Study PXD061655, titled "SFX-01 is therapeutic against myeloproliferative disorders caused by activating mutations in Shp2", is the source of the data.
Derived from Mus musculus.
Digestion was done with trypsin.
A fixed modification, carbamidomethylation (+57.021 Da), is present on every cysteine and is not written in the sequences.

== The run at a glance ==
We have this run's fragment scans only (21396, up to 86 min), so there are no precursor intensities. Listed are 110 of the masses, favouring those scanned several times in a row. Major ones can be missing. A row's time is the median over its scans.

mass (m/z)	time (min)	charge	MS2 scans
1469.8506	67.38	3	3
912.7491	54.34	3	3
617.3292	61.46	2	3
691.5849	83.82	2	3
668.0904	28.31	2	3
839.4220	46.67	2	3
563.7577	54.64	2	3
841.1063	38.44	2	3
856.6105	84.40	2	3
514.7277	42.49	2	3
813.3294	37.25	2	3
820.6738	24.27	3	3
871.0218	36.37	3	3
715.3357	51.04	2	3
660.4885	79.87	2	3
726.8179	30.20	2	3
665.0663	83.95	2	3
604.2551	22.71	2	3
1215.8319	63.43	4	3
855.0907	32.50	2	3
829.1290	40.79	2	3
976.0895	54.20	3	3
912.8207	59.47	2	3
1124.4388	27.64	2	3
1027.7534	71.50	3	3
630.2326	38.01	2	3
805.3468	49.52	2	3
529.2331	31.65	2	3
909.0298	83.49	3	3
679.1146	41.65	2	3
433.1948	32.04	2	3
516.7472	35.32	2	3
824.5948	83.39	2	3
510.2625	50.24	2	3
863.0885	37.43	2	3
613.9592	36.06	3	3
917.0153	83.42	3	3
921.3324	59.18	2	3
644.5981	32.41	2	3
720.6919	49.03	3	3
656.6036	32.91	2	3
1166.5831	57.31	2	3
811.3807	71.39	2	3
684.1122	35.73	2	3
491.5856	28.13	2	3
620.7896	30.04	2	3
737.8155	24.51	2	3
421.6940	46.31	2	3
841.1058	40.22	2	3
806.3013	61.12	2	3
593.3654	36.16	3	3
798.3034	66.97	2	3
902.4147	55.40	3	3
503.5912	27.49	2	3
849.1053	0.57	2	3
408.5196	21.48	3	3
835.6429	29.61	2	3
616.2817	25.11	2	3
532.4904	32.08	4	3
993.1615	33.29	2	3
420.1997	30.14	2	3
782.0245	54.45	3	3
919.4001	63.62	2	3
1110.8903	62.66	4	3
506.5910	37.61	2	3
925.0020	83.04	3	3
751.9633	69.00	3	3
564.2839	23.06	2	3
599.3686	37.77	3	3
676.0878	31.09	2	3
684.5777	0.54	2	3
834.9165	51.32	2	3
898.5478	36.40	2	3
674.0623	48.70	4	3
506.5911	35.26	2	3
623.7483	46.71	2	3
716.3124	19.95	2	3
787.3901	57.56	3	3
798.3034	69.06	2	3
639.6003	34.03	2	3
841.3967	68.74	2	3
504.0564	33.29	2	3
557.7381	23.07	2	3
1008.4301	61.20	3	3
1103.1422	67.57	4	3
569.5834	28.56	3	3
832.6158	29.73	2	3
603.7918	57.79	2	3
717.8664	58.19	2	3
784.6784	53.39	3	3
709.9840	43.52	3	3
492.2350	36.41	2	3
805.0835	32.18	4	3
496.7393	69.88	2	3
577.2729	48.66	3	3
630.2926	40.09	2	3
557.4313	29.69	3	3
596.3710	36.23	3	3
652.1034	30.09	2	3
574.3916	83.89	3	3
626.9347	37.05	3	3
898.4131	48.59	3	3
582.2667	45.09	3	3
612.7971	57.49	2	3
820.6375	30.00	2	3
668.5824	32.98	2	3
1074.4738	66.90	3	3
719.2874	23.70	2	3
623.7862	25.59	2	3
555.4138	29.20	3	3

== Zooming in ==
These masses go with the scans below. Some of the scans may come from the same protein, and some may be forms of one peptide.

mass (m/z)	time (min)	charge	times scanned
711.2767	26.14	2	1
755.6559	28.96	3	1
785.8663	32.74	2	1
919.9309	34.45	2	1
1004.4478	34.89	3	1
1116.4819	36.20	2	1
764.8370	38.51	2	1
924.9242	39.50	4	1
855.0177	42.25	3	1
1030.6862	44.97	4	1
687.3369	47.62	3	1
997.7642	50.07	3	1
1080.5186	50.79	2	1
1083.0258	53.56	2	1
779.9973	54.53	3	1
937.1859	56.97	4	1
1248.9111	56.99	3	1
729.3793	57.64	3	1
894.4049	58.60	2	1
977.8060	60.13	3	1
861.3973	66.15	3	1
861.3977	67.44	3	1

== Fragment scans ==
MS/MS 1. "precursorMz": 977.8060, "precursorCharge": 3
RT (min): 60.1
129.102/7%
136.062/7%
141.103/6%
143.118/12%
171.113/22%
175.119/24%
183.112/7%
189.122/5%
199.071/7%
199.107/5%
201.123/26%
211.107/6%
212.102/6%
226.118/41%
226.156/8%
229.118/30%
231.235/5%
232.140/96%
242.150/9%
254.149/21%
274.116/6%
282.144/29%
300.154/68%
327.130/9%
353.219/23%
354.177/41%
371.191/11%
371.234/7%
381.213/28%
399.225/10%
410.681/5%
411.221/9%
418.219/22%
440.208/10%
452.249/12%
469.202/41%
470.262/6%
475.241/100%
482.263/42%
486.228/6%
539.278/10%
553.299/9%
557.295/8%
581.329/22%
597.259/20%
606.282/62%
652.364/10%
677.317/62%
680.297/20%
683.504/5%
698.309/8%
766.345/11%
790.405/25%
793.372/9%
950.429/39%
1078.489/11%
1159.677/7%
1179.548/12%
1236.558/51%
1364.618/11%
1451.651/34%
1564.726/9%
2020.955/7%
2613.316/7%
Top candidate: EVAVASLPQQDQTLSQGTQCLAMGWGR, 99%
Source protein: Myeloblastin (Prtn3, Q61096)
Ion assignments: [(143.118, "int VA-CO"), (171.113, "int VA"), (175.119, "y1"), (201.123, "a2"), (211.107, "b2-H2O"), (226.118, "int PQ"), (229.118, "b2"), (232.140, "y2"), (242.150, "int AVA"), (282.144, "b3-H2O"), (300.154, "b3"), (354.177, "int PQQ"), (381.213, "b4-H2O"), (399.225, "b4"), (418.219, "y3"), (452.249, "b5-H2O"), (469.202, "int PQQD"), (470.262, "b5"), (475.241, "y4"), (539.278, "b6-H2O"), (557.295, "b6"), (597.259, "int PQQDQ"), (606.282, "y5"), (652.364, "b7-H2O"), (677.317, "y6"), (698.309, "int PQQDQT"), (790.405, "y7"), (950.429, "y8"), (1078.489, "y9"), (1179.548, "y10"), (1236.558, "y11"), (1364.618, "y12"), (1451.651, "y13"), (1564.726, "y14")]

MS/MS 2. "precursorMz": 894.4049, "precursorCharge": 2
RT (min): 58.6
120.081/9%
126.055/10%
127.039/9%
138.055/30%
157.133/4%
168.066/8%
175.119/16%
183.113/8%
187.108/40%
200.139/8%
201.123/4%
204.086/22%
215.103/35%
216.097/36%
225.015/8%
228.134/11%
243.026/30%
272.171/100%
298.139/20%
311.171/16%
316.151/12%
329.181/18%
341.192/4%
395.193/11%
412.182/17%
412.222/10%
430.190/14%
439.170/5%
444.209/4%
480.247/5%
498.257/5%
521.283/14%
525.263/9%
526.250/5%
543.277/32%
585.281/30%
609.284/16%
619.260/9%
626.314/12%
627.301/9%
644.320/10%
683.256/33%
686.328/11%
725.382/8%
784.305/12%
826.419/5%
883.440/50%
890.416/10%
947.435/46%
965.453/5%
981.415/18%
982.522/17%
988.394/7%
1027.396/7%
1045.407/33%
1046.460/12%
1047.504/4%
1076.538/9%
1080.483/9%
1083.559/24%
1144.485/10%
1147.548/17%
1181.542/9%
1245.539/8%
Top candidate: DVTNLTVGGFTPM(+15.99)S(+79.97)PR, 99%
Source protein: Transcription elongation factor SPT5 (Supt5h, O55201)
Ion assignments: [(120.081, "immonium F"), (175.119, "y1"), (183.113, "int VT-H2O"), (187.108, "a2"), (200.139, "int NL-CO"), (201.123, "int VT"), (215.103, "b2"), (216.097, "int TN"), (228.134, "int NL"), (272.171, "y2"), (298.139, "b3-H2O"), (311.171, "int TNL-H2O"), (316.151, "b3"), (329.181, "int TNL"), (341.192, "y3-H3PO4"), (412.182, "b4-H2O"), (430.190, "b4"), (439.170, "y3"), (525.263, "b5-H2O"), (526.250, "b5-NH3"), (543.277, "b5"), (585.281, "y5-H3PO4"), (619.260, "y5-CH4SO"), (626.314, "b6-H2O"), (627.301, "b6-NH3"), (644.320, "b6"), (683.256, "y5"), (686.328, "y6-H3PO4"), (725.382, "b7-H2O"), (784.305, "y6"), (890.416, "y8-H3PO4"), (947.435, "y9-H3PO4"), (981.415, "y9-CH4SO"), (988.394, "y8"), (1045.407, "y9"), (1080.483, "y10-CH4SO"), (1144.485, "y10"), (1147.548, "y11-H3PO4"), (1245.539, "y11")]

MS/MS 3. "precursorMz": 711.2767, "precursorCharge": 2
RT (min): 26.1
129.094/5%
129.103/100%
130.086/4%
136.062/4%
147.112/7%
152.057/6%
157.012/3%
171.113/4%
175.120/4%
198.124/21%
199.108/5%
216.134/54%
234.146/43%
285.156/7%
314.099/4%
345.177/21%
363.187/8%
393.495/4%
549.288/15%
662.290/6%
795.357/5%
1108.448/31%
Top candidate: SKS(+79.97)EDMDSVESK, 95%
Source protein: Activating transcription factor 7-interacting protein 1 (Atf7ip, Q7TT18)
Ion assignments: [(129.103, "y1-H2O"), (130.086, "y1-NH3"), (147.112, "y1"), (198.124, "b2-H2O"), (199.108, "b2-NH3"), (216.134, "b2"), (234.146, "y2"), (285.156, "b3-H3PO4"), (345.177, "y3-H2O"), (363.187, "y3"), (549.288, "y5"), (662.290, "parent-H3PO4++"), (795.357, "y7"), (1108.448, "y10-H3PO4")]

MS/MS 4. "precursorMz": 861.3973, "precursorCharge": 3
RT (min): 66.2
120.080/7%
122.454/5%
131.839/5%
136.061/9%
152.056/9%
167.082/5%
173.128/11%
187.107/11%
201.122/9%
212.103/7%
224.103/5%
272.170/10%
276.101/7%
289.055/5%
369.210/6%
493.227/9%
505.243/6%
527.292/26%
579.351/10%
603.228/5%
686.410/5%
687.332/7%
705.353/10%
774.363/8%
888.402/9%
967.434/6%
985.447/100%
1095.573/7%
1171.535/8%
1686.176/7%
Top candidate: SLVS(+79.97)PIPS(+79.97)PTGTISVPNSCPASPR as its M+1 isotope, 65%; else SLVS(+79.97)PIPSPTGT(+79.97)ISVPNSCPASPR as its M+1 isotope, 5%; else SLVS(+79.97)PIPSPT(+79.97)GTISVPNSCPASPR as its M+1 isotope, 5%; else SLVS(+79.97)PIPSPTGTIS(+79.97)VPNSCPASPR as its M+1 isotope, 5%
Source protein: Forkhead box protein K1 (Foxk1, P42128), if the peptide is right
Ion assignments for the leading candidate: [(173.128, "a2"), (187.107, "int SV"), (201.122, "b2"), (212.103, "int PN"), (272.170, "y2"), (369.210, "b4-H3PO4"), (493.227, "y9++"), (527.292, "y5"), (579.351, "b6-H3PO4"), (774.363, "y7"), (888.402, "y8"), (967.434, "y9-H2O"), (985.447, "y9"), (1171.535, "y11")]

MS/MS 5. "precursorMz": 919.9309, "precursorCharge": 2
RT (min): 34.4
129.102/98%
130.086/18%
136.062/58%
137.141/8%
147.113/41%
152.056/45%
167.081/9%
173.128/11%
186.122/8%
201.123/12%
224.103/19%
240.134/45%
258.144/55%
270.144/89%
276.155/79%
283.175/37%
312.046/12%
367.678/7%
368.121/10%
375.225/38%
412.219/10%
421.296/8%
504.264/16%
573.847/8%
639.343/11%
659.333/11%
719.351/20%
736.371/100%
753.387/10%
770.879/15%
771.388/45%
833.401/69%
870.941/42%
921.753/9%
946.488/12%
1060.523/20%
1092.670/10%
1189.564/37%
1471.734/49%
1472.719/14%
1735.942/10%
Top candidate: SLS(+79.97)PGKENINSQEVEK, 99%
Source protein: Pinin (Pnn, O35691)
Ion assignments: [(129.102, "y1-H2O"), (130.086, "y1-NH3"), (147.113, "y1"), (173.128, "a2"), (186.122, "int GK"), (201.123, "b2"), (258.144, "y2-H2O"), (270.144, "b3-H3PO4"), (276.155, "y2"), (283.175, "int PGK"), (368.121, "b3"), (375.225, "y3"), (412.219, "int PGKE"), (504.264, "y4"), (639.343, "int PGKENI"), (659.333, "y11++"), (719.351, "y6"), (736.371, "y13++"), (770.879, "y14-H3PO4++"), (833.401, "y7"), (870.941, "parent-H3PO4++"), (946.488, "y8"), (1060.523, "y9"), (1189.564, "y10"), (1471.734, "y13")]

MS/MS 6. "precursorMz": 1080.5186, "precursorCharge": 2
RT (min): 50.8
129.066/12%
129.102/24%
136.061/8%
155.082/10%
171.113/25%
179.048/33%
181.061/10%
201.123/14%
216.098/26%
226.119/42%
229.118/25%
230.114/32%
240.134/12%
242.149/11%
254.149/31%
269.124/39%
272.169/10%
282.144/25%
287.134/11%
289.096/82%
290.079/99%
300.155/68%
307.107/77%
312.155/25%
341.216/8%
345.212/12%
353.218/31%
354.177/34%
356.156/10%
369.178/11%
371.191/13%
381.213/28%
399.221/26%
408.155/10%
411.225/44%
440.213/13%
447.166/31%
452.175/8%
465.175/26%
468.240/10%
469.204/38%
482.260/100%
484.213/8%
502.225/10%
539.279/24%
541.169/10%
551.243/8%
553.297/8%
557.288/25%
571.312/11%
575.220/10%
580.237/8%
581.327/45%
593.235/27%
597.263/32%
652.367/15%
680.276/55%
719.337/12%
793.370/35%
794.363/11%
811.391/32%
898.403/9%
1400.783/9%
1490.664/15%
Compared with scan 1, the neutral mass is about 771.37 Da lighter. Recurring here: that scan's b2, b3, b4 and b6. Moved by the same mass: scan 1's y9 to 307.107 (y2 here), y11 to 465.175 (y4 here), y12 to 593.235 (y5 here), y13 to 680.276 (y6 here).
Top candidate: EVAVASLPQQDQTLSQGTQC, 99%
Source protein: Myeloblastin (Prtn3, Q61096)
Ion assignments: [(179.048, "y1"), (201.123, "a2"), (229.118, "b2"), (242.149, "int AVA"), (269.124, "int QGT-H2O"), (282.144, "b3-H2O"), (287.134, "int QGT"), (289.096, "y2-H2O"), (290.079, "y2-NH3"), (300.155, "b3"), (307.107, "y2"), (341.216, "int VAVA"), (354.177, "int PQQ"), (381.213, "b4-H2O"), (399.221, "b4"), (408.155, "y3"), (447.166, "y4-H2O"), (465.175, "y4"), (469.204, "int PQQD"), (539.279, "b6-H2O"), (557.288, "b6"), (575.220, "y5-H2O"), (593.235, "y5"), (597.263, "int PQQDQ"), (652.367, "b7-H2O"), (680.276, "y6"), (1490.664, "y13")]

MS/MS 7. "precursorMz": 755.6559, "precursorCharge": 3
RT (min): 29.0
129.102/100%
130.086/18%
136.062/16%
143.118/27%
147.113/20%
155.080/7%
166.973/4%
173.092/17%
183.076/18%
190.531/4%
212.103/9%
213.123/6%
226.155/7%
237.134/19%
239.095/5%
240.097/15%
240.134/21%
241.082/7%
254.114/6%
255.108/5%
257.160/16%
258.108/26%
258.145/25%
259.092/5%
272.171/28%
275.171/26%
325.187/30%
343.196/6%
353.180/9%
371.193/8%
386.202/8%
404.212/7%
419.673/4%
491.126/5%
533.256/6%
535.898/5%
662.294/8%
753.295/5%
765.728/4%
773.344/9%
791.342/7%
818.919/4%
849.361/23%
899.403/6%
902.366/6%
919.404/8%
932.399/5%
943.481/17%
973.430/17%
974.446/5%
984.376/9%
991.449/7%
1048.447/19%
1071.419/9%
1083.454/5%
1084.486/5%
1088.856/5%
Top candidate: EAGIVHS(+79.97)DAEKEQEEEEQK, 99%
Source protein: Pinin (Pnn, O35691)
Ion assignments: [(129.102, "y1-H2O"), (130.086, "y1-NH3"), (147.113, "y1"), (173.092, "a2"), (183.076, "b2-H2O"), (237.134, "int VH"), (240.097, "b3-H2O"), (241.082, "int EE-H2O"), (257.160, "y2-H2O"), (258.108, "b3"), (258.145, "y2-NH3"), (259.092, "int EE"), (275.171, "y2"), (343.196, "a4"), (353.180, "b4-H2O"), (371.193, "b4"), (386.202, "y3-H2O"), (404.212, "y3"), (491.126, "int HS(+79.97)DA"), (533.256, "y4"), (662.294, "y5"), (791.342, "y6"), (849.361, "y14-H3PO4++"), (902.366, "y7-NH3"), (919.404, "y7"), (991.449, "b10-H3PO4"), (1048.447, "y8"), (1071.419, "b10-H2O")]

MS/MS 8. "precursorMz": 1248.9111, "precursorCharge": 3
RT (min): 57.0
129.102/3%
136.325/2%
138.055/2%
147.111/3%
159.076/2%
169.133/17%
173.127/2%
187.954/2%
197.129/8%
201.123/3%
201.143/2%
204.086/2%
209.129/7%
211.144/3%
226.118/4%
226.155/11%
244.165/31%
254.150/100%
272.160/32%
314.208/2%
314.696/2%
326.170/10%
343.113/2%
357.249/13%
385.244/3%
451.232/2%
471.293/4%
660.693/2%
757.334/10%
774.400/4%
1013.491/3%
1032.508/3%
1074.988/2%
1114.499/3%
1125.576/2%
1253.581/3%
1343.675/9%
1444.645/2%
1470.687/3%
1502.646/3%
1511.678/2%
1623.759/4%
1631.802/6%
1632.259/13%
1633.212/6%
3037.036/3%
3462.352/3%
Top candidate: ASLLPVETSQDLEDKMEGSFGS(+79.97)PSKQESSENLPK, 65%; else ASLLPVETSQDLEDKMEGS(+79.97)FGSPSKQESSENLPK, 15%
Source protein: Activating transcription factor 7-interacting protein 1 (Atf7ip, Q7TT18)
Ion assignments for the leading candidate: [(129.102, "y1-H2O"), (147.111, "y1"), (159.076, "b2"), (169.133, "int PV-CO"), (173.127, "int SL-CO"), (197.129, "int PV"), (201.123, "int SL"), (211.144, "int LP"), (226.155, "y2-H2O"), (244.165, "y2"), (254.150, "b3-H2O"), (272.160, "b3"), (314.208, "int SLL"), (326.170, "int PVE"), (357.249, "y3"), (385.244, "b4"), (471.293, "y4"), (774.400, "y7"), (1013.491, "y9-H2O"), (1253.581, "y23-H3PO4++"), (1343.675, "y12")]

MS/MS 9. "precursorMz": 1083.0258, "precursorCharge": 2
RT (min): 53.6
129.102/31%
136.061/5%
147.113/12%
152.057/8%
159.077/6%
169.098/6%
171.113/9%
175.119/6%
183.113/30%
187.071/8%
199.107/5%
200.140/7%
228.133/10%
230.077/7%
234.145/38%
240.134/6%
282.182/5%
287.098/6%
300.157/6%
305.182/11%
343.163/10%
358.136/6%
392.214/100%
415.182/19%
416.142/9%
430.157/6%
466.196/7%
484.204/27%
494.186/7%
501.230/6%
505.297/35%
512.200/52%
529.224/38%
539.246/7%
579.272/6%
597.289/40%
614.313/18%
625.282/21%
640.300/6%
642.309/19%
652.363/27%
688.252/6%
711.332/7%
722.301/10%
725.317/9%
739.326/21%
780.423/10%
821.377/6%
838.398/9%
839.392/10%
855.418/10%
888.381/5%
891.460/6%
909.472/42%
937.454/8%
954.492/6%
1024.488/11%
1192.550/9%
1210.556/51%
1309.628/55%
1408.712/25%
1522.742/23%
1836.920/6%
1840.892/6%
Top candidate: unassigned

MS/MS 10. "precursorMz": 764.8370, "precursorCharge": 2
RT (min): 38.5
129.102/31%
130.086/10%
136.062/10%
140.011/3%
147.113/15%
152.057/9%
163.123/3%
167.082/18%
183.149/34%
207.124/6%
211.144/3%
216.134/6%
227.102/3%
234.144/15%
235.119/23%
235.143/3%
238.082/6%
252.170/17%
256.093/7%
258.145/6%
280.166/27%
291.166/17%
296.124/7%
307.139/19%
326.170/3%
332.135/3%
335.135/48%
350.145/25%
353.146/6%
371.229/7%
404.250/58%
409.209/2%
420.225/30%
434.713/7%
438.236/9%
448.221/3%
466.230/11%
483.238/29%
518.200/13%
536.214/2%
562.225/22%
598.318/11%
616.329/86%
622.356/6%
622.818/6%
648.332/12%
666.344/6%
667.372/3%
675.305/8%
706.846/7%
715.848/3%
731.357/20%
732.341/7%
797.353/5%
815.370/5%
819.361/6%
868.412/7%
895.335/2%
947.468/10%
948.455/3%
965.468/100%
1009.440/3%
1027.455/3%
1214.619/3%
Top candidate: EGS(+79.97)PIPHDPDLGSK, 99%
Source protein: Forkhead box protein K1 (Foxk1, P42128)
Ion assignments: [(129.102, "y1-H2O"), (130.086, "y1-NH3"), (147.113, "y1"), (183.149, "int PI-CO"), (207.124, "int PH-CO"), (211.144, "int PI"), (216.134, "y2-H2O"), (234.144, "y2"), (235.119, "int PH"), (256.093, "b3-H3PO4"), (258.145, "int LGS"), (291.166, "y3"), (326.170, "int PDL"), (350.145, "int PHD"), (353.146, "b4-H3PO4"), (404.250, "y4"), (434.713, "y8++"), (466.230, "b5-H3PO4"), (483.238, "y9++"), (562.225, "int PHDPD"), (598.318, "y6-H2O"), (616.329, "y6"), (622.818, "y12-H3PO4++"), (675.305, "int PHDPDL"), (715.848, "parent-H3PO4++"), (731.357, "y7"), (815.370, "b8-H3PO4"), (868.412, "y8"), (895.335, "b8-H2O"), (965.468, "y9"), (1027.455, "b10-H3PO4")]

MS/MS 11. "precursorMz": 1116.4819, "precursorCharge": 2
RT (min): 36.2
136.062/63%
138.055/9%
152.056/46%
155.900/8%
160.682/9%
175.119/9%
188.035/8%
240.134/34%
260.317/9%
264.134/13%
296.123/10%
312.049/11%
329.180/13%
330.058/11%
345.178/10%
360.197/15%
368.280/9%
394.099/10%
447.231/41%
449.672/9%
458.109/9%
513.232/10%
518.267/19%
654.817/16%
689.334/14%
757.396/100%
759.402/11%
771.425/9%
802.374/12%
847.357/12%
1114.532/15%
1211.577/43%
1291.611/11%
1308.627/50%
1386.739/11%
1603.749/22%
Top candidate: ASVASDPES(+79.97)PPGGNEPAAASGQR, 99%
Source protein: mRNA cap guanine-N(7) methyltransferase (Rnmt, Q9D0L8)
Ion assignments: [(175.119, "y1"), (240.134, "b3-H2O"), (329.180, "b4"), (345.178, "int SVAS"), (360.197, "y3"), (394.099, "int PES(+79.97)"), (447.231, "y4"), (513.232, "b6-H2O"), (518.267, "y5"), (654.817, "y14++"), (689.334, "y15-H3PO4++"), (757.396, "y8"), (802.374, "y17-H3PO4++"), (1114.532, "y12"), (1211.577, "y13"), (1291.611, "y14-NH3"), (1308.627, "y14"), (1603.749, "y17-H3PO4")]

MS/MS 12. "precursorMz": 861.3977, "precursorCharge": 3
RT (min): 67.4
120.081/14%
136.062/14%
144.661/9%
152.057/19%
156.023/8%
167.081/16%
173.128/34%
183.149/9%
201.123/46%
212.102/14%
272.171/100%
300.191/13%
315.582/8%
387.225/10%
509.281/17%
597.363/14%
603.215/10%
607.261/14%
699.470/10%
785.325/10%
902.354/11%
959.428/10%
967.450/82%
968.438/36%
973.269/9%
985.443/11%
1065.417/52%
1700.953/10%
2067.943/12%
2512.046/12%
Top candidate: SLVSPIPS(+79.97)PTGTISVPNSCPAS(+79.97)PR as its M+1 isotope, 50%; else SLVSPIPSPTGTIS(+79.97)VPNSCPAS(+79.97)PR as its M+1 isotope, 20%; else SLVSPIPSPTGT(+79.97)ISVPNSCPAS(+79.97)PR as its M+1 isotope, 10%
Source protein: Forkhead box protein K1 (Foxk1, P42128)
Ion assignments for the leading candidate: [(173.128, "a2"), (201.123, "b2"), (212.102, "int PN"), (272.171, "y2"), (300.191, "b3"), (387.225, "b4"), (509.281, "y5-H3PO4"), (597.363, "b6"), (607.261, "y5"), (967.450, "y9-H3PO4"), (1065.417, "y9")]

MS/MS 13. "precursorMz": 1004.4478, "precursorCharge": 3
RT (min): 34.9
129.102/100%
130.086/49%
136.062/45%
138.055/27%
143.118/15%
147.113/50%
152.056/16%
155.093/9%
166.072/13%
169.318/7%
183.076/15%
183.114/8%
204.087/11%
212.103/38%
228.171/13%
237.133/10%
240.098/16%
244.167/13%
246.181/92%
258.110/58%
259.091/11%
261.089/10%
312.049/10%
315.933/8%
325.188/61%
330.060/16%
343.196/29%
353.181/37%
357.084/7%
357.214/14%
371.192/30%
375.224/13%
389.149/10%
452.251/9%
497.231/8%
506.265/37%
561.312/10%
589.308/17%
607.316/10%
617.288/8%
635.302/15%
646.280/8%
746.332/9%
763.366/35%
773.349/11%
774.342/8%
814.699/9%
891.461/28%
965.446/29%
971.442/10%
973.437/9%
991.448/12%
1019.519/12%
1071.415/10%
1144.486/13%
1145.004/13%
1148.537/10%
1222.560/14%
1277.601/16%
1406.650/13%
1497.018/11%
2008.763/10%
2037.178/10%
Top candidate: EAGIVHS(+79.97)DAEKEQEEEEQKQEMEVK as its M+2 isotope, 90%
Source protein: Pinin (Pnn, O35691)
Ion assignments: [(129.102, "y1-H2O"), (130.086, "y1-NH3"), (147.113, "y1"), (183.076, "b2-H2O"), (228.171, "y2-H2O"), (237.133, "int VH"), (240.098, "b3-H2O"), (246.181, "y2"), (258.110, "b3"), (259.091, "int EE"), (261.089, "int EM"), (343.196, "a4"), (353.181, "b4-H2O"), (357.214, "y3-H2O"), (371.192, "b4"), (375.224, "y3"), (389.149, "int QEM"), (452.251, "b5-H2O"), (506.265, "y4"), (589.308, "b6-H2O"), (607.316, "b6"), (635.302, "y5"), (746.332, "y6-NH3"), (763.366, "y6"), (891.461, "y7"), (991.448, "b10-H3PO4"), (1019.519, "y8"), (1071.415, "b10-H2O"), (1277.601, "y10"), (1406.650, "y11")]

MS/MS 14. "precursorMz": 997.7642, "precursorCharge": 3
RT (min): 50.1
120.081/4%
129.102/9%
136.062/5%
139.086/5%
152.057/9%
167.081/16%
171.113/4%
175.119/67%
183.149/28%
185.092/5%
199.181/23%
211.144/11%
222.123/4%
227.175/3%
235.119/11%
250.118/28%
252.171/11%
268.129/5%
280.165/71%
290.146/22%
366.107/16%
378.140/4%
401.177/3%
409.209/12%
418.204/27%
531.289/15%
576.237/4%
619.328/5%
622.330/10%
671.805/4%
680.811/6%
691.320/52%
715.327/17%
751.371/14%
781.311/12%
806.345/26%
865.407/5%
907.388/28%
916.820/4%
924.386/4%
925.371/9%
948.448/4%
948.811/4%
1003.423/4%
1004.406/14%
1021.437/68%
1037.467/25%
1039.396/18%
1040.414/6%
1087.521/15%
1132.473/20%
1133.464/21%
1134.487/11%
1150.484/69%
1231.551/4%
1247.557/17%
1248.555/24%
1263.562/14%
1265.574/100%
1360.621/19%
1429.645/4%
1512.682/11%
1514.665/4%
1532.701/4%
Top candidate: LLNGSHENGDLDPTS(+79.97)PLENTDCIQDR as its M+1 isotope, 95%
Source protein: Activating transcription factor 7-interacting protein 1 (Atf7ip, Q7TT18)
Ion assignments: [(175.119, "y1"), (183.149, "int PL-CO"), (199.181, "a2"), (211.144, "int PL"), (227.175, "b2"), (290.146, "y2"), (366.107, "int PTS(+79.97)"), (378.140, "int S(+79.97)PL"), (401.177, "y3-NH3"), (418.204, "y3"), (531.289, "y4"), (622.330, "b6"), (671.805, "y11-H2O++"), (680.811, "y11++"), (691.320, "y5"), (715.327, "y12-H3PO4++"), (751.371, "b7"), (806.345, "y6"), (865.407, "b8"), (907.388, "y7"), (1003.423, "y8-H2O"), (1004.406, "y8-NH3"), (1021.437, "y8"), (1037.467, "b10"), (1132.473, "y9-H2O"), (1150.484, "y9"), (1247.557, "b12-H2O"), (1248.555, "b12-NH3"), (1263.562, "y10"), (1265.574, "b12"), (1360.621, "y11"), (1429.645, "y12-H3PO4"), (1532.701, "b15-H3PO4")]

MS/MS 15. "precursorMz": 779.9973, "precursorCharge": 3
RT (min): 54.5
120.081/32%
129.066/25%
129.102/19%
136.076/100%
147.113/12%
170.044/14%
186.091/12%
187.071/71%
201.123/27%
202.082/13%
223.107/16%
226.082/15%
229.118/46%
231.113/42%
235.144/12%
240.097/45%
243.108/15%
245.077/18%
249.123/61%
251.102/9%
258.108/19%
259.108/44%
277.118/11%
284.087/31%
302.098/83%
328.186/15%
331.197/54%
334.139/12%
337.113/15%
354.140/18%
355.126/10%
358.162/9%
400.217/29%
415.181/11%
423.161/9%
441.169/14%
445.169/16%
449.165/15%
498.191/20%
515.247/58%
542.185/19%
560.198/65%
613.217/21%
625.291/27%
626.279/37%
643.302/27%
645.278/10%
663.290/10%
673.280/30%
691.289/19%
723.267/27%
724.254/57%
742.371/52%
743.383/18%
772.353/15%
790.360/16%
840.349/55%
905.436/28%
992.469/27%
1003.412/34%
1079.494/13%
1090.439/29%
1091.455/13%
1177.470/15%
Top candidate: EFGEDLVEQNSSYVQDS(+79.97)PSK, 99%
Source protein: mRNA cap guanine-N(7) methyltransferase (Rnmt, Q9D0L8)
Ion assignments: [(120.081, "immonium F"), (129.102, "y1-H2O"), (136.076, "immonium Y"), (147.113, "y1"), (187.071, "int GE"), (201.123, "int DL-CO"), (202.082, "int NS"), (223.107, "int SY-CO"), (229.118, "int DL"), (240.097, "int EQ-H2O"), (243.108, "int QN"), (245.077, "int ED"), (249.123, "a2"), (251.102, "int SY"), (258.108, "int EQ"), (259.108, "b2-H2O"), (277.118, "b2"), (284.087, "int GED-H2O"), (302.098, "int GED"), (328.186, "int DLV"), (331.197, "y3"), (334.139, "b3"), (358.162, "int EDL"), (400.217, "y4-H3PO4"), (415.181, "int GEDL"), (445.169, "b4-H2O"), (449.165, "int FGED"), (498.191, "y4"), (515.247, "y5-H3PO4"), (560.198, "b5-H2O"), (613.217, "y5"), (643.302, "y6-H3PO4"), (673.280, "b6-H2O"), (691.289, "b6"), (723.267, "y6-H2O"), (724.254, "y6-NH3"), (742.371, "y7-H3PO4"), (772.353, "b7-H2O"), (790.360, "b7"), (840.349, "y7"), (905.436, "y8-H3PO4"), (992.469, "y9-H3PO4"), (1003.412, "y8"), (1079.494, "y10-H3PO4"), (1090.439, "y9"), (1177.470, "y10")]

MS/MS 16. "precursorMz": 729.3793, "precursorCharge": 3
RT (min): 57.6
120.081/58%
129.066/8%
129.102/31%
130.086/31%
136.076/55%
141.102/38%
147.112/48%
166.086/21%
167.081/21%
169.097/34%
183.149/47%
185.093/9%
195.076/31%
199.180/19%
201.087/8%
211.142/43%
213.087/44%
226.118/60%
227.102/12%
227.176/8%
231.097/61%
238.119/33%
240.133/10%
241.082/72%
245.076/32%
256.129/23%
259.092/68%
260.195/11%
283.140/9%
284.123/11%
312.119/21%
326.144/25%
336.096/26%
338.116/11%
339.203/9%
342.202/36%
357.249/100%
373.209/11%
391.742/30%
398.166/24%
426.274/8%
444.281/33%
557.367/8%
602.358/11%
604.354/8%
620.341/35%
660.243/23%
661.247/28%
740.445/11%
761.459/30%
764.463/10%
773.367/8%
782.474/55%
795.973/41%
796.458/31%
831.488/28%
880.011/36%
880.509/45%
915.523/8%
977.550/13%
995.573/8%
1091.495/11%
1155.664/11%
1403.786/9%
Top candidate: EEAPAS(+79.97)PLRPLYPQISPLK, 99%
Source protein: Forkhead box protein K1 (Foxk1, P42128)
Ion assignments: [(129.102, "y1-H2O"), (130.086, "y1-NH3"), (136.076, "immonium Y"), (141.102, "int AP-CO"), (147.112, "y1"), (167.081, "int SP-H2O"), (169.097, "int AP"), (183.149, "int PL-CO"), (185.093, "int SP"), (201.087, "int EA"), (211.142, "int PL"), (226.118, "int PQ"), (231.097, "a2"), (240.133, "int APA"), (241.082, "b2-H2O"), (259.092, "b2"), (260.195, "y2"), (312.119, "b3-H2O"), (336.096, "int PAS(+79.97)"), (339.203, "int PQI"), (357.249, "y3"), (391.742, "y7++"), (426.274, "y4-H2O"), (444.281, "y4"), (557.367, "y5"), (740.445, "int PLRPLY"), (761.459, "y13++"), (764.463, "y7-H2O"), (782.474, "y7"), (795.973, "y14-H3PO4++"), (831.488, "y15-H3PO4++"), (880.011, "y16-H3PO4++"), (880.509, "y16-H3PO4++ iso1"), (1155.664, "y10")]

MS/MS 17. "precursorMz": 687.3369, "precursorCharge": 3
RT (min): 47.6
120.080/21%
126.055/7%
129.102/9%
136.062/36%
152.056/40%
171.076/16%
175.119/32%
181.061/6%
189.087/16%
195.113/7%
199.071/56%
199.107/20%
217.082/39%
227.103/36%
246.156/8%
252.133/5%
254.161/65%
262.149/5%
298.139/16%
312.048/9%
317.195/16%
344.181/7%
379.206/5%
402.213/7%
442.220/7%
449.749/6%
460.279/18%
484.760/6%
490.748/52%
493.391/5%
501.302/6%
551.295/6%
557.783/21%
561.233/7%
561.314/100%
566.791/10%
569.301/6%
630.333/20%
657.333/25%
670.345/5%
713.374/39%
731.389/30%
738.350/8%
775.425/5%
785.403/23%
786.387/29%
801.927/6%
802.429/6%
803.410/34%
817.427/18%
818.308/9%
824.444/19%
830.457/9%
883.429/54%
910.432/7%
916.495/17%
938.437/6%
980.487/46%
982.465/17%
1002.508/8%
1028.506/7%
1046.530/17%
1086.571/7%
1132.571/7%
Top candidate: ESVPRPHLSEVTS(+79.97)PFAAR, 98%
Source protein: MORC family CW-type zinc finger protein 3 (Morc3, F7BJB9)
Ion assignments: [(120.080, "immonium F"), (175.119, "y1"), (189.087, "a2"), (199.071, "b2-H2O"), (217.082, "b2"), (246.156, "y2"), (254.161, "int PR"), (298.139, "b3-H2O"), (317.195, "y3"), (402.213, "b7++"), (449.749, "b8-H2O++"), (551.295, "b5-H2O"), (557.783, "b10-H2O++"), (561.314, "y5"), (566.791, "b10++"), (569.301, "b5"), (630.333, "y6-H3PO4"), (731.389, "y7-H3PO4"), (775.425, "y14-H3PO4++"), (785.403, "b7-H2O"), (786.387, "b7-NH3"), (803.410, "b7"), (830.457, "y8-H3PO4"), (910.432, "y8-H2O"), (916.495, "b8"), (1046.530, "y10-H3PO4"), (1132.571, "b10")]

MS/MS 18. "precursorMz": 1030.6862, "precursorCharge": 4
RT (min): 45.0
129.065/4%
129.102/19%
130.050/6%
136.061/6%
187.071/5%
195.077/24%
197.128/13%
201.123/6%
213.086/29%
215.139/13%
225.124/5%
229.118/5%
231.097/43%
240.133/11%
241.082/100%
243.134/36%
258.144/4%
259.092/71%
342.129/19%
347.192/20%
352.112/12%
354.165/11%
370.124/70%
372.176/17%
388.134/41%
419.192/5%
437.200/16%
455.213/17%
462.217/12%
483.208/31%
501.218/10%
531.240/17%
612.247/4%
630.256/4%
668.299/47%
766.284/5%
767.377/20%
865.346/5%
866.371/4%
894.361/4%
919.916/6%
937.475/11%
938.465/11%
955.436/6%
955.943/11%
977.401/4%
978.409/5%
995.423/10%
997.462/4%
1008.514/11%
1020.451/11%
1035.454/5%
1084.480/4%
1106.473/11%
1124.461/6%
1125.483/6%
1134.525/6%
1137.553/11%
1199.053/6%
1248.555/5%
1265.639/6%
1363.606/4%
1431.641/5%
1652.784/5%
Top candidate: EEELEETGNQHNDVEVEEAGEEEEKEAGIVHS(+79.97)DAEK as its M+2 isotope, 90%
Source protein: Pinin (Pnn, O35691)
Ion assignments: [(129.065, "int AG"), (129.102, "y1-H2O"), (187.071, "int GE"), (201.123, "int VE-CO"), (215.139, "int EL-CO"), (225.124, "int EL-H2O"), (229.118, "int VE"), (231.097, "a2"), (241.082, "b2-H2O"), (243.134, "int EL"), (258.144, "y2-H2O"), (259.092, "b2"), (347.192, "y3"), (354.165, "int EEL-H2O"), (370.124, "b3-H2O"), (372.176, "int EEL"), (388.134, "b3"), (455.213, "y12+++"), (462.217, "y4"), (483.208, "b4-H2O"), (501.218, "b4"), (531.240, "y5-H3PO4"), (612.247, "b5-H2O"), (630.256, "b5"), (668.299, "y6-H3PO4"), (766.284, "y6"), (767.377, "y7-H3PO4"), (865.346, "y7"), (919.916, "y17-H3PO4++"), (937.475, "y9-H3PO4"), (955.436, "y18-H3PO4++"), (955.943, "y18-H3PO4++ iso1"), (995.423, "y18-H2O++"), (1008.514, "y10-H3PO4"), (1035.454, "y9"), (1084.480, "y20-H3PO4++"), (1106.473, "y10"), (1124.461, "y20-H2O++"), (1137.553, "y11-H3PO4"), (1265.639, "y12-H3PO4"), (1363.606, "y12"), (1652.784, "y15-H3PO4")]

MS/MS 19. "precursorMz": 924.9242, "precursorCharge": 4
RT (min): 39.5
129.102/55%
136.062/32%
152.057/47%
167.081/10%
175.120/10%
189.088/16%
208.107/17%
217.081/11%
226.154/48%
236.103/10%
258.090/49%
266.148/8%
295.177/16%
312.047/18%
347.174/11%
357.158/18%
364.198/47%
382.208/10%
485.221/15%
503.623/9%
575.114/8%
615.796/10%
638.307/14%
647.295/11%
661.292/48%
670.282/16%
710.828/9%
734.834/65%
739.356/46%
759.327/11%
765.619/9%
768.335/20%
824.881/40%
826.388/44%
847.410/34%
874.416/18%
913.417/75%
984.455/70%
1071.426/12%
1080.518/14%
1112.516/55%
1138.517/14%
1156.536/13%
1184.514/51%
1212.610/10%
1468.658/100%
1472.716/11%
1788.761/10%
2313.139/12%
Top candidate: SEQSHTEQSGIHVDLVSS(+79.97)PKPCVQASSTSTSTSR as its M+2 isotope, 90%; else SEQSHTEQSGIHVDLVS(+79.97)SPKPCVQASSTSTSTSR as its M+2 isotope, 10%
Source protein: MORC family CW-type zinc finger protein 3 (Morc3, F7BJB9)
Ion assignments for the leading candidate: [(175.120, "y1"), (189.088, "a2"), (217.081, "b2"), (226.154, "int PK"), (258.090, "int PC"), (357.158, "int PCV"), (638.307, "y6"), (661.292, "b12++"), (670.282, "b6"), (710.828, "b13++"), (734.834, "y14++"), (739.356, "y7"), (759.327, "b14-H2O++"), (768.335, "b14++"), (824.881, "b15++"), (826.388, "y8"), (847.410, "y16++"), (874.416, "b16++"), (913.417, "y9"), (984.455, "y10"), (1071.426, "b10"), (1080.518, "y20++"), (1112.516, "y11"), (1184.514, "b11"), (1468.658, "y14")]

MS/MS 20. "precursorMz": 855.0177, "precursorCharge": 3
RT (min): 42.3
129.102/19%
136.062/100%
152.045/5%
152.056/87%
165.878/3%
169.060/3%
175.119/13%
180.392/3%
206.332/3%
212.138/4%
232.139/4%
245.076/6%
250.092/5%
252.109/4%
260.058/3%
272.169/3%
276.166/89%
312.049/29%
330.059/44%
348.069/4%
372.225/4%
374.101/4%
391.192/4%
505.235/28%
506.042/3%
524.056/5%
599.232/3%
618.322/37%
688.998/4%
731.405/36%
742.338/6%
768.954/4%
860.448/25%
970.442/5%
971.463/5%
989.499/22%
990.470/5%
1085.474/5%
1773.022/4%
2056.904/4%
Top candidate: KKDEGS(+79.97)DIDDEDM(+15.99)EELLNDTR, 99%
Source protein: ATP-dependent RNA helicase DDX55 (Ddx55, Q6ZPL9)
Ion assignments: [(129.102, "b2++"), (175.119, "y1"), (245.076, "int DE"), (276.166, "y2"), (372.225, "b3"), (391.192, "y3"), (505.235, "y4"), (618.322, "y5"), (731.405, "y6"), (742.338, "b7-H3PO4"), (860.448, "y7"), (970.442, "b9-H3PO4"), (989.499, "y8"), (1085.474, "b10-H3PO4")]

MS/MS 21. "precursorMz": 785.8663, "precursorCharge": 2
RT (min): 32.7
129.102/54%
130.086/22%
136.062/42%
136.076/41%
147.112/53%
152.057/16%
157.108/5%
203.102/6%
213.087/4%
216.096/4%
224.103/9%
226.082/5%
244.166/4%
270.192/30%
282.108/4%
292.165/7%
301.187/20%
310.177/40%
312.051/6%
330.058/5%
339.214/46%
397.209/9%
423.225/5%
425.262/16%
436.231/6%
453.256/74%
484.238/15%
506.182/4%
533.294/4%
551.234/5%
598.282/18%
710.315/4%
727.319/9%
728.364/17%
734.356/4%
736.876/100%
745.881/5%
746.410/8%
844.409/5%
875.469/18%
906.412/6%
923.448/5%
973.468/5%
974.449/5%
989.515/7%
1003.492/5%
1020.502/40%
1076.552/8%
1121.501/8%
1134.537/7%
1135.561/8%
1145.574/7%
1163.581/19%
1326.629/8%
Top candidate: RLS(+79.97)NPPVENSSYK, 99%
Source protein: MORC family CW-type zinc finger protein 3 (Morc3, F7BJB9)
Ion assignments: [(129.102, "y1-H2O"), (130.086, "y1-NH3"), (136.076, "immonium Y"), (147.112, "y1"), (270.192, "b2"), (292.165, "y2-H2O"), (310.177, "y2"), (339.214, "b3-H3PO4"), (397.209, "y3"), (423.225, "int PPVE"), (453.256, "b4-H3PO4"), (484.238, "y4"), (551.234, "b4"), (598.282, "y5"), (727.319, "y6"), (736.876, "parent-H3PO4++"), (844.409, "b7"), (875.469, "b8-H3PO4"), (906.412, "y8-NH3"), (923.448, "y8"), (989.515, "b9-H3PO4"), (1020.502, "y9"), (1076.552, "b10-H3PO4"), (1134.537, "y10"), (1163.581, "b11-H3PO4"), (1326.629, "b12-H3PO4")]

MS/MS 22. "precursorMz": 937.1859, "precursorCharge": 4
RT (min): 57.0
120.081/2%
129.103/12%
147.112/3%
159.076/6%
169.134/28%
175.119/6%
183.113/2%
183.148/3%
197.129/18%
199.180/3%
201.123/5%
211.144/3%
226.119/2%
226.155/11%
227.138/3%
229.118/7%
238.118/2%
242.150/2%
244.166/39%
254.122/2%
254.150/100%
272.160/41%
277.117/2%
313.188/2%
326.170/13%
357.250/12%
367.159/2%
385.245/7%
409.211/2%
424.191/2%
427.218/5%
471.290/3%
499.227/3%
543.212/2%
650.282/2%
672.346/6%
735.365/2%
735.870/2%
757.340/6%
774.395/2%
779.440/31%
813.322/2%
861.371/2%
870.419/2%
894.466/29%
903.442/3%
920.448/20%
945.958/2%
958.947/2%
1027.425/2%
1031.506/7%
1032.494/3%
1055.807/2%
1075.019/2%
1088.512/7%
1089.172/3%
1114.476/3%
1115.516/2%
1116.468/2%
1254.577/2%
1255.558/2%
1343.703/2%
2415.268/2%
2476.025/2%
Top candidate: ASLLPVETSQDLEDKMEGSFGS(+79.97)PSKQESSENLPK as its M+1 isotope, 85%
Source protein: Activating transcription factor 7-interacting protein 1 (Atf7ip, Q7TT18)
Ion assignments: [(120.081, "immonium F"), (129.103, "y1-H2O"), (147.112, "y1"), (159.076, "b2"), (169.134, "int PV-CO"), (183.113, "int SL-H2O"), (183.148, "int LP-CO"), (197.129, "int PV"), (201.123, "int SL"), (211.144, "int LP"), (226.155, "y2-H2O"), (227.138, "y2-NH3"), (229.118, "int VE"), (244.166, "y2"), (254.150, "b3-H2O"), (272.160, "b3"), (313.188, "int PSK"), (326.170, "int PVE"), (357.250, "y3"), (385.245, "b4"), (427.218, "int PVET"), (471.290, "y4"), (672.346, "y12++"), (735.365, "y14-H3PO4++"), (735.870, "y14-H3PO4++ iso1"), (774.395, "y7"), (870.419, "b16-H2O++"), (903.442, "y8"), (1031.506, "y9"), (1075.019, "y20-H3PO4++")]

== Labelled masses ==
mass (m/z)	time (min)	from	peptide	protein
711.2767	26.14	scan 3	SKS(+79.97)EDMDSVESK	Atf7ip
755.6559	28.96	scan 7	EAGIVHS(+79.97)DAEKEQEEEEQK	Pnn
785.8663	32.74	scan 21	RLS(+79.97)NPPVENSSYK	Morc3
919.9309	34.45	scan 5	SLS(+79.97)PGKENINSQEVEK	Pnn
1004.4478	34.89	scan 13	EAGIVHS(+79.97)DAEKEQEEEEQKQEMEVK as its M+2 isotope	Pnn
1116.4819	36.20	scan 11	ASVASDPES(+79.97)PPGGNEPAAASGQR	Rnmt
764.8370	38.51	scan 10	EGS(+79.97)PIPHDPDLGSK	Foxk1
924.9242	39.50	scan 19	SEQSHTEQSGIHVDLVSS(+79.97)PKPCVQASSTSTSTSR as its M+2 isotope (site uncertain)	Morc3
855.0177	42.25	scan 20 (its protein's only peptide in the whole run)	KKDEGS(+79.97)DIDDEDM(+15.99)EELLNDTR	Ddx55 (rests on one peptide)
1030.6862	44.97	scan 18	EEELEETGNQHNDVEVEEAGEEEEKEAGIVHS(+79.97)DAEK as its M+2 isotope	Pnn
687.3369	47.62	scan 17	ESVPRPHLSEVTS(+79.97)PFAAR	Morc3
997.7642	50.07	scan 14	LLNGSHENGDLDPTS(+79.97)PLENTDCIQDR as its M+1 isotope	Atf7ip
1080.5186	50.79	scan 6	EVAVASLPQQDQTLSQGTQC	Prtn3
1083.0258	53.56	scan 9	unassigned	-
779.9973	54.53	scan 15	EFGEDLVEQNSSYVQDS(+79.97)PSK	Rnmt
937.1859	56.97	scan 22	ASLLPVETSQDLEDKMEGSFGS(+79.97)PSKQESSENLPK as its M+1 isotope	Atf7ip
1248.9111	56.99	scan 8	ASLLPVETSQDLEDKMEGSFGS(+79.97)PSKQESSENLPK (site uncertain)	Atf7ip
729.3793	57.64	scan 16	EEAPAS(+79.97)PLRPLYPQISPLK	Foxk1
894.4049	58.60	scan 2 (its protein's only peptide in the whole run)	DVTNLTVGGFTPM(+15.99)S(+79.97)PR	Supt5h (rests on one peptide)
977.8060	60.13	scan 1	EVAVASLPQQDQTLSQGTQCLAMGWGR	Prtn3
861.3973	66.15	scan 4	SLVS(+79.97)PIPS(+79.97)PTGTISVPNSCPASPR as its M+1 isotope (uncertain)	Foxk1, if the peptide is right
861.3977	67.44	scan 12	SLVSPIPS(+79.97)PTGTISVPNSCPAS(+79.97)PR as its M+1 isotope (site uncertain)	Foxk1

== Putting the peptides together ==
- Scans 1 and 6: 2 peptides of Myeloblastin (Prtn3, Q61096). These scans cover residues 135-161 of its 254 residues.
- Scans 3, 8, 14 and 22: 3 peptides of Activating transcription factor 7-interacting protein 1 (Atf7ip, Q7TT18). These scans cover residues 43-68, 493-526 and 591-602 of its 1306 residues.
- Scans 5, 7, 13 and 18: 4 peptides of Pinin (Pnn, O35691). These scans cover residues 315-364 and 440-455 of its 725 residues.
- Scans 10, 12 and 16: 3 peptides of Forkhead box protein K1 (Foxk1, P42128). These scans cover residues 194-212, 222-245 and 429-442 of its 719 residues. Scan 4 may belong here too.
- Scans 11 and 15: 2 peptides of mRNA cap guanine-N(7) methyltransferase (Rnmt, Q9D0L8). These scans cover residues 7-29 and 48-67 of its 465 residues.
- Scans 17, 19 and 21: 3 peptides of MORC family CW-type zinc finger protein 3 (Morc3, F7BJB9). These scans cover residues 509-526, 561-573 and 605-638 of its 942 residues.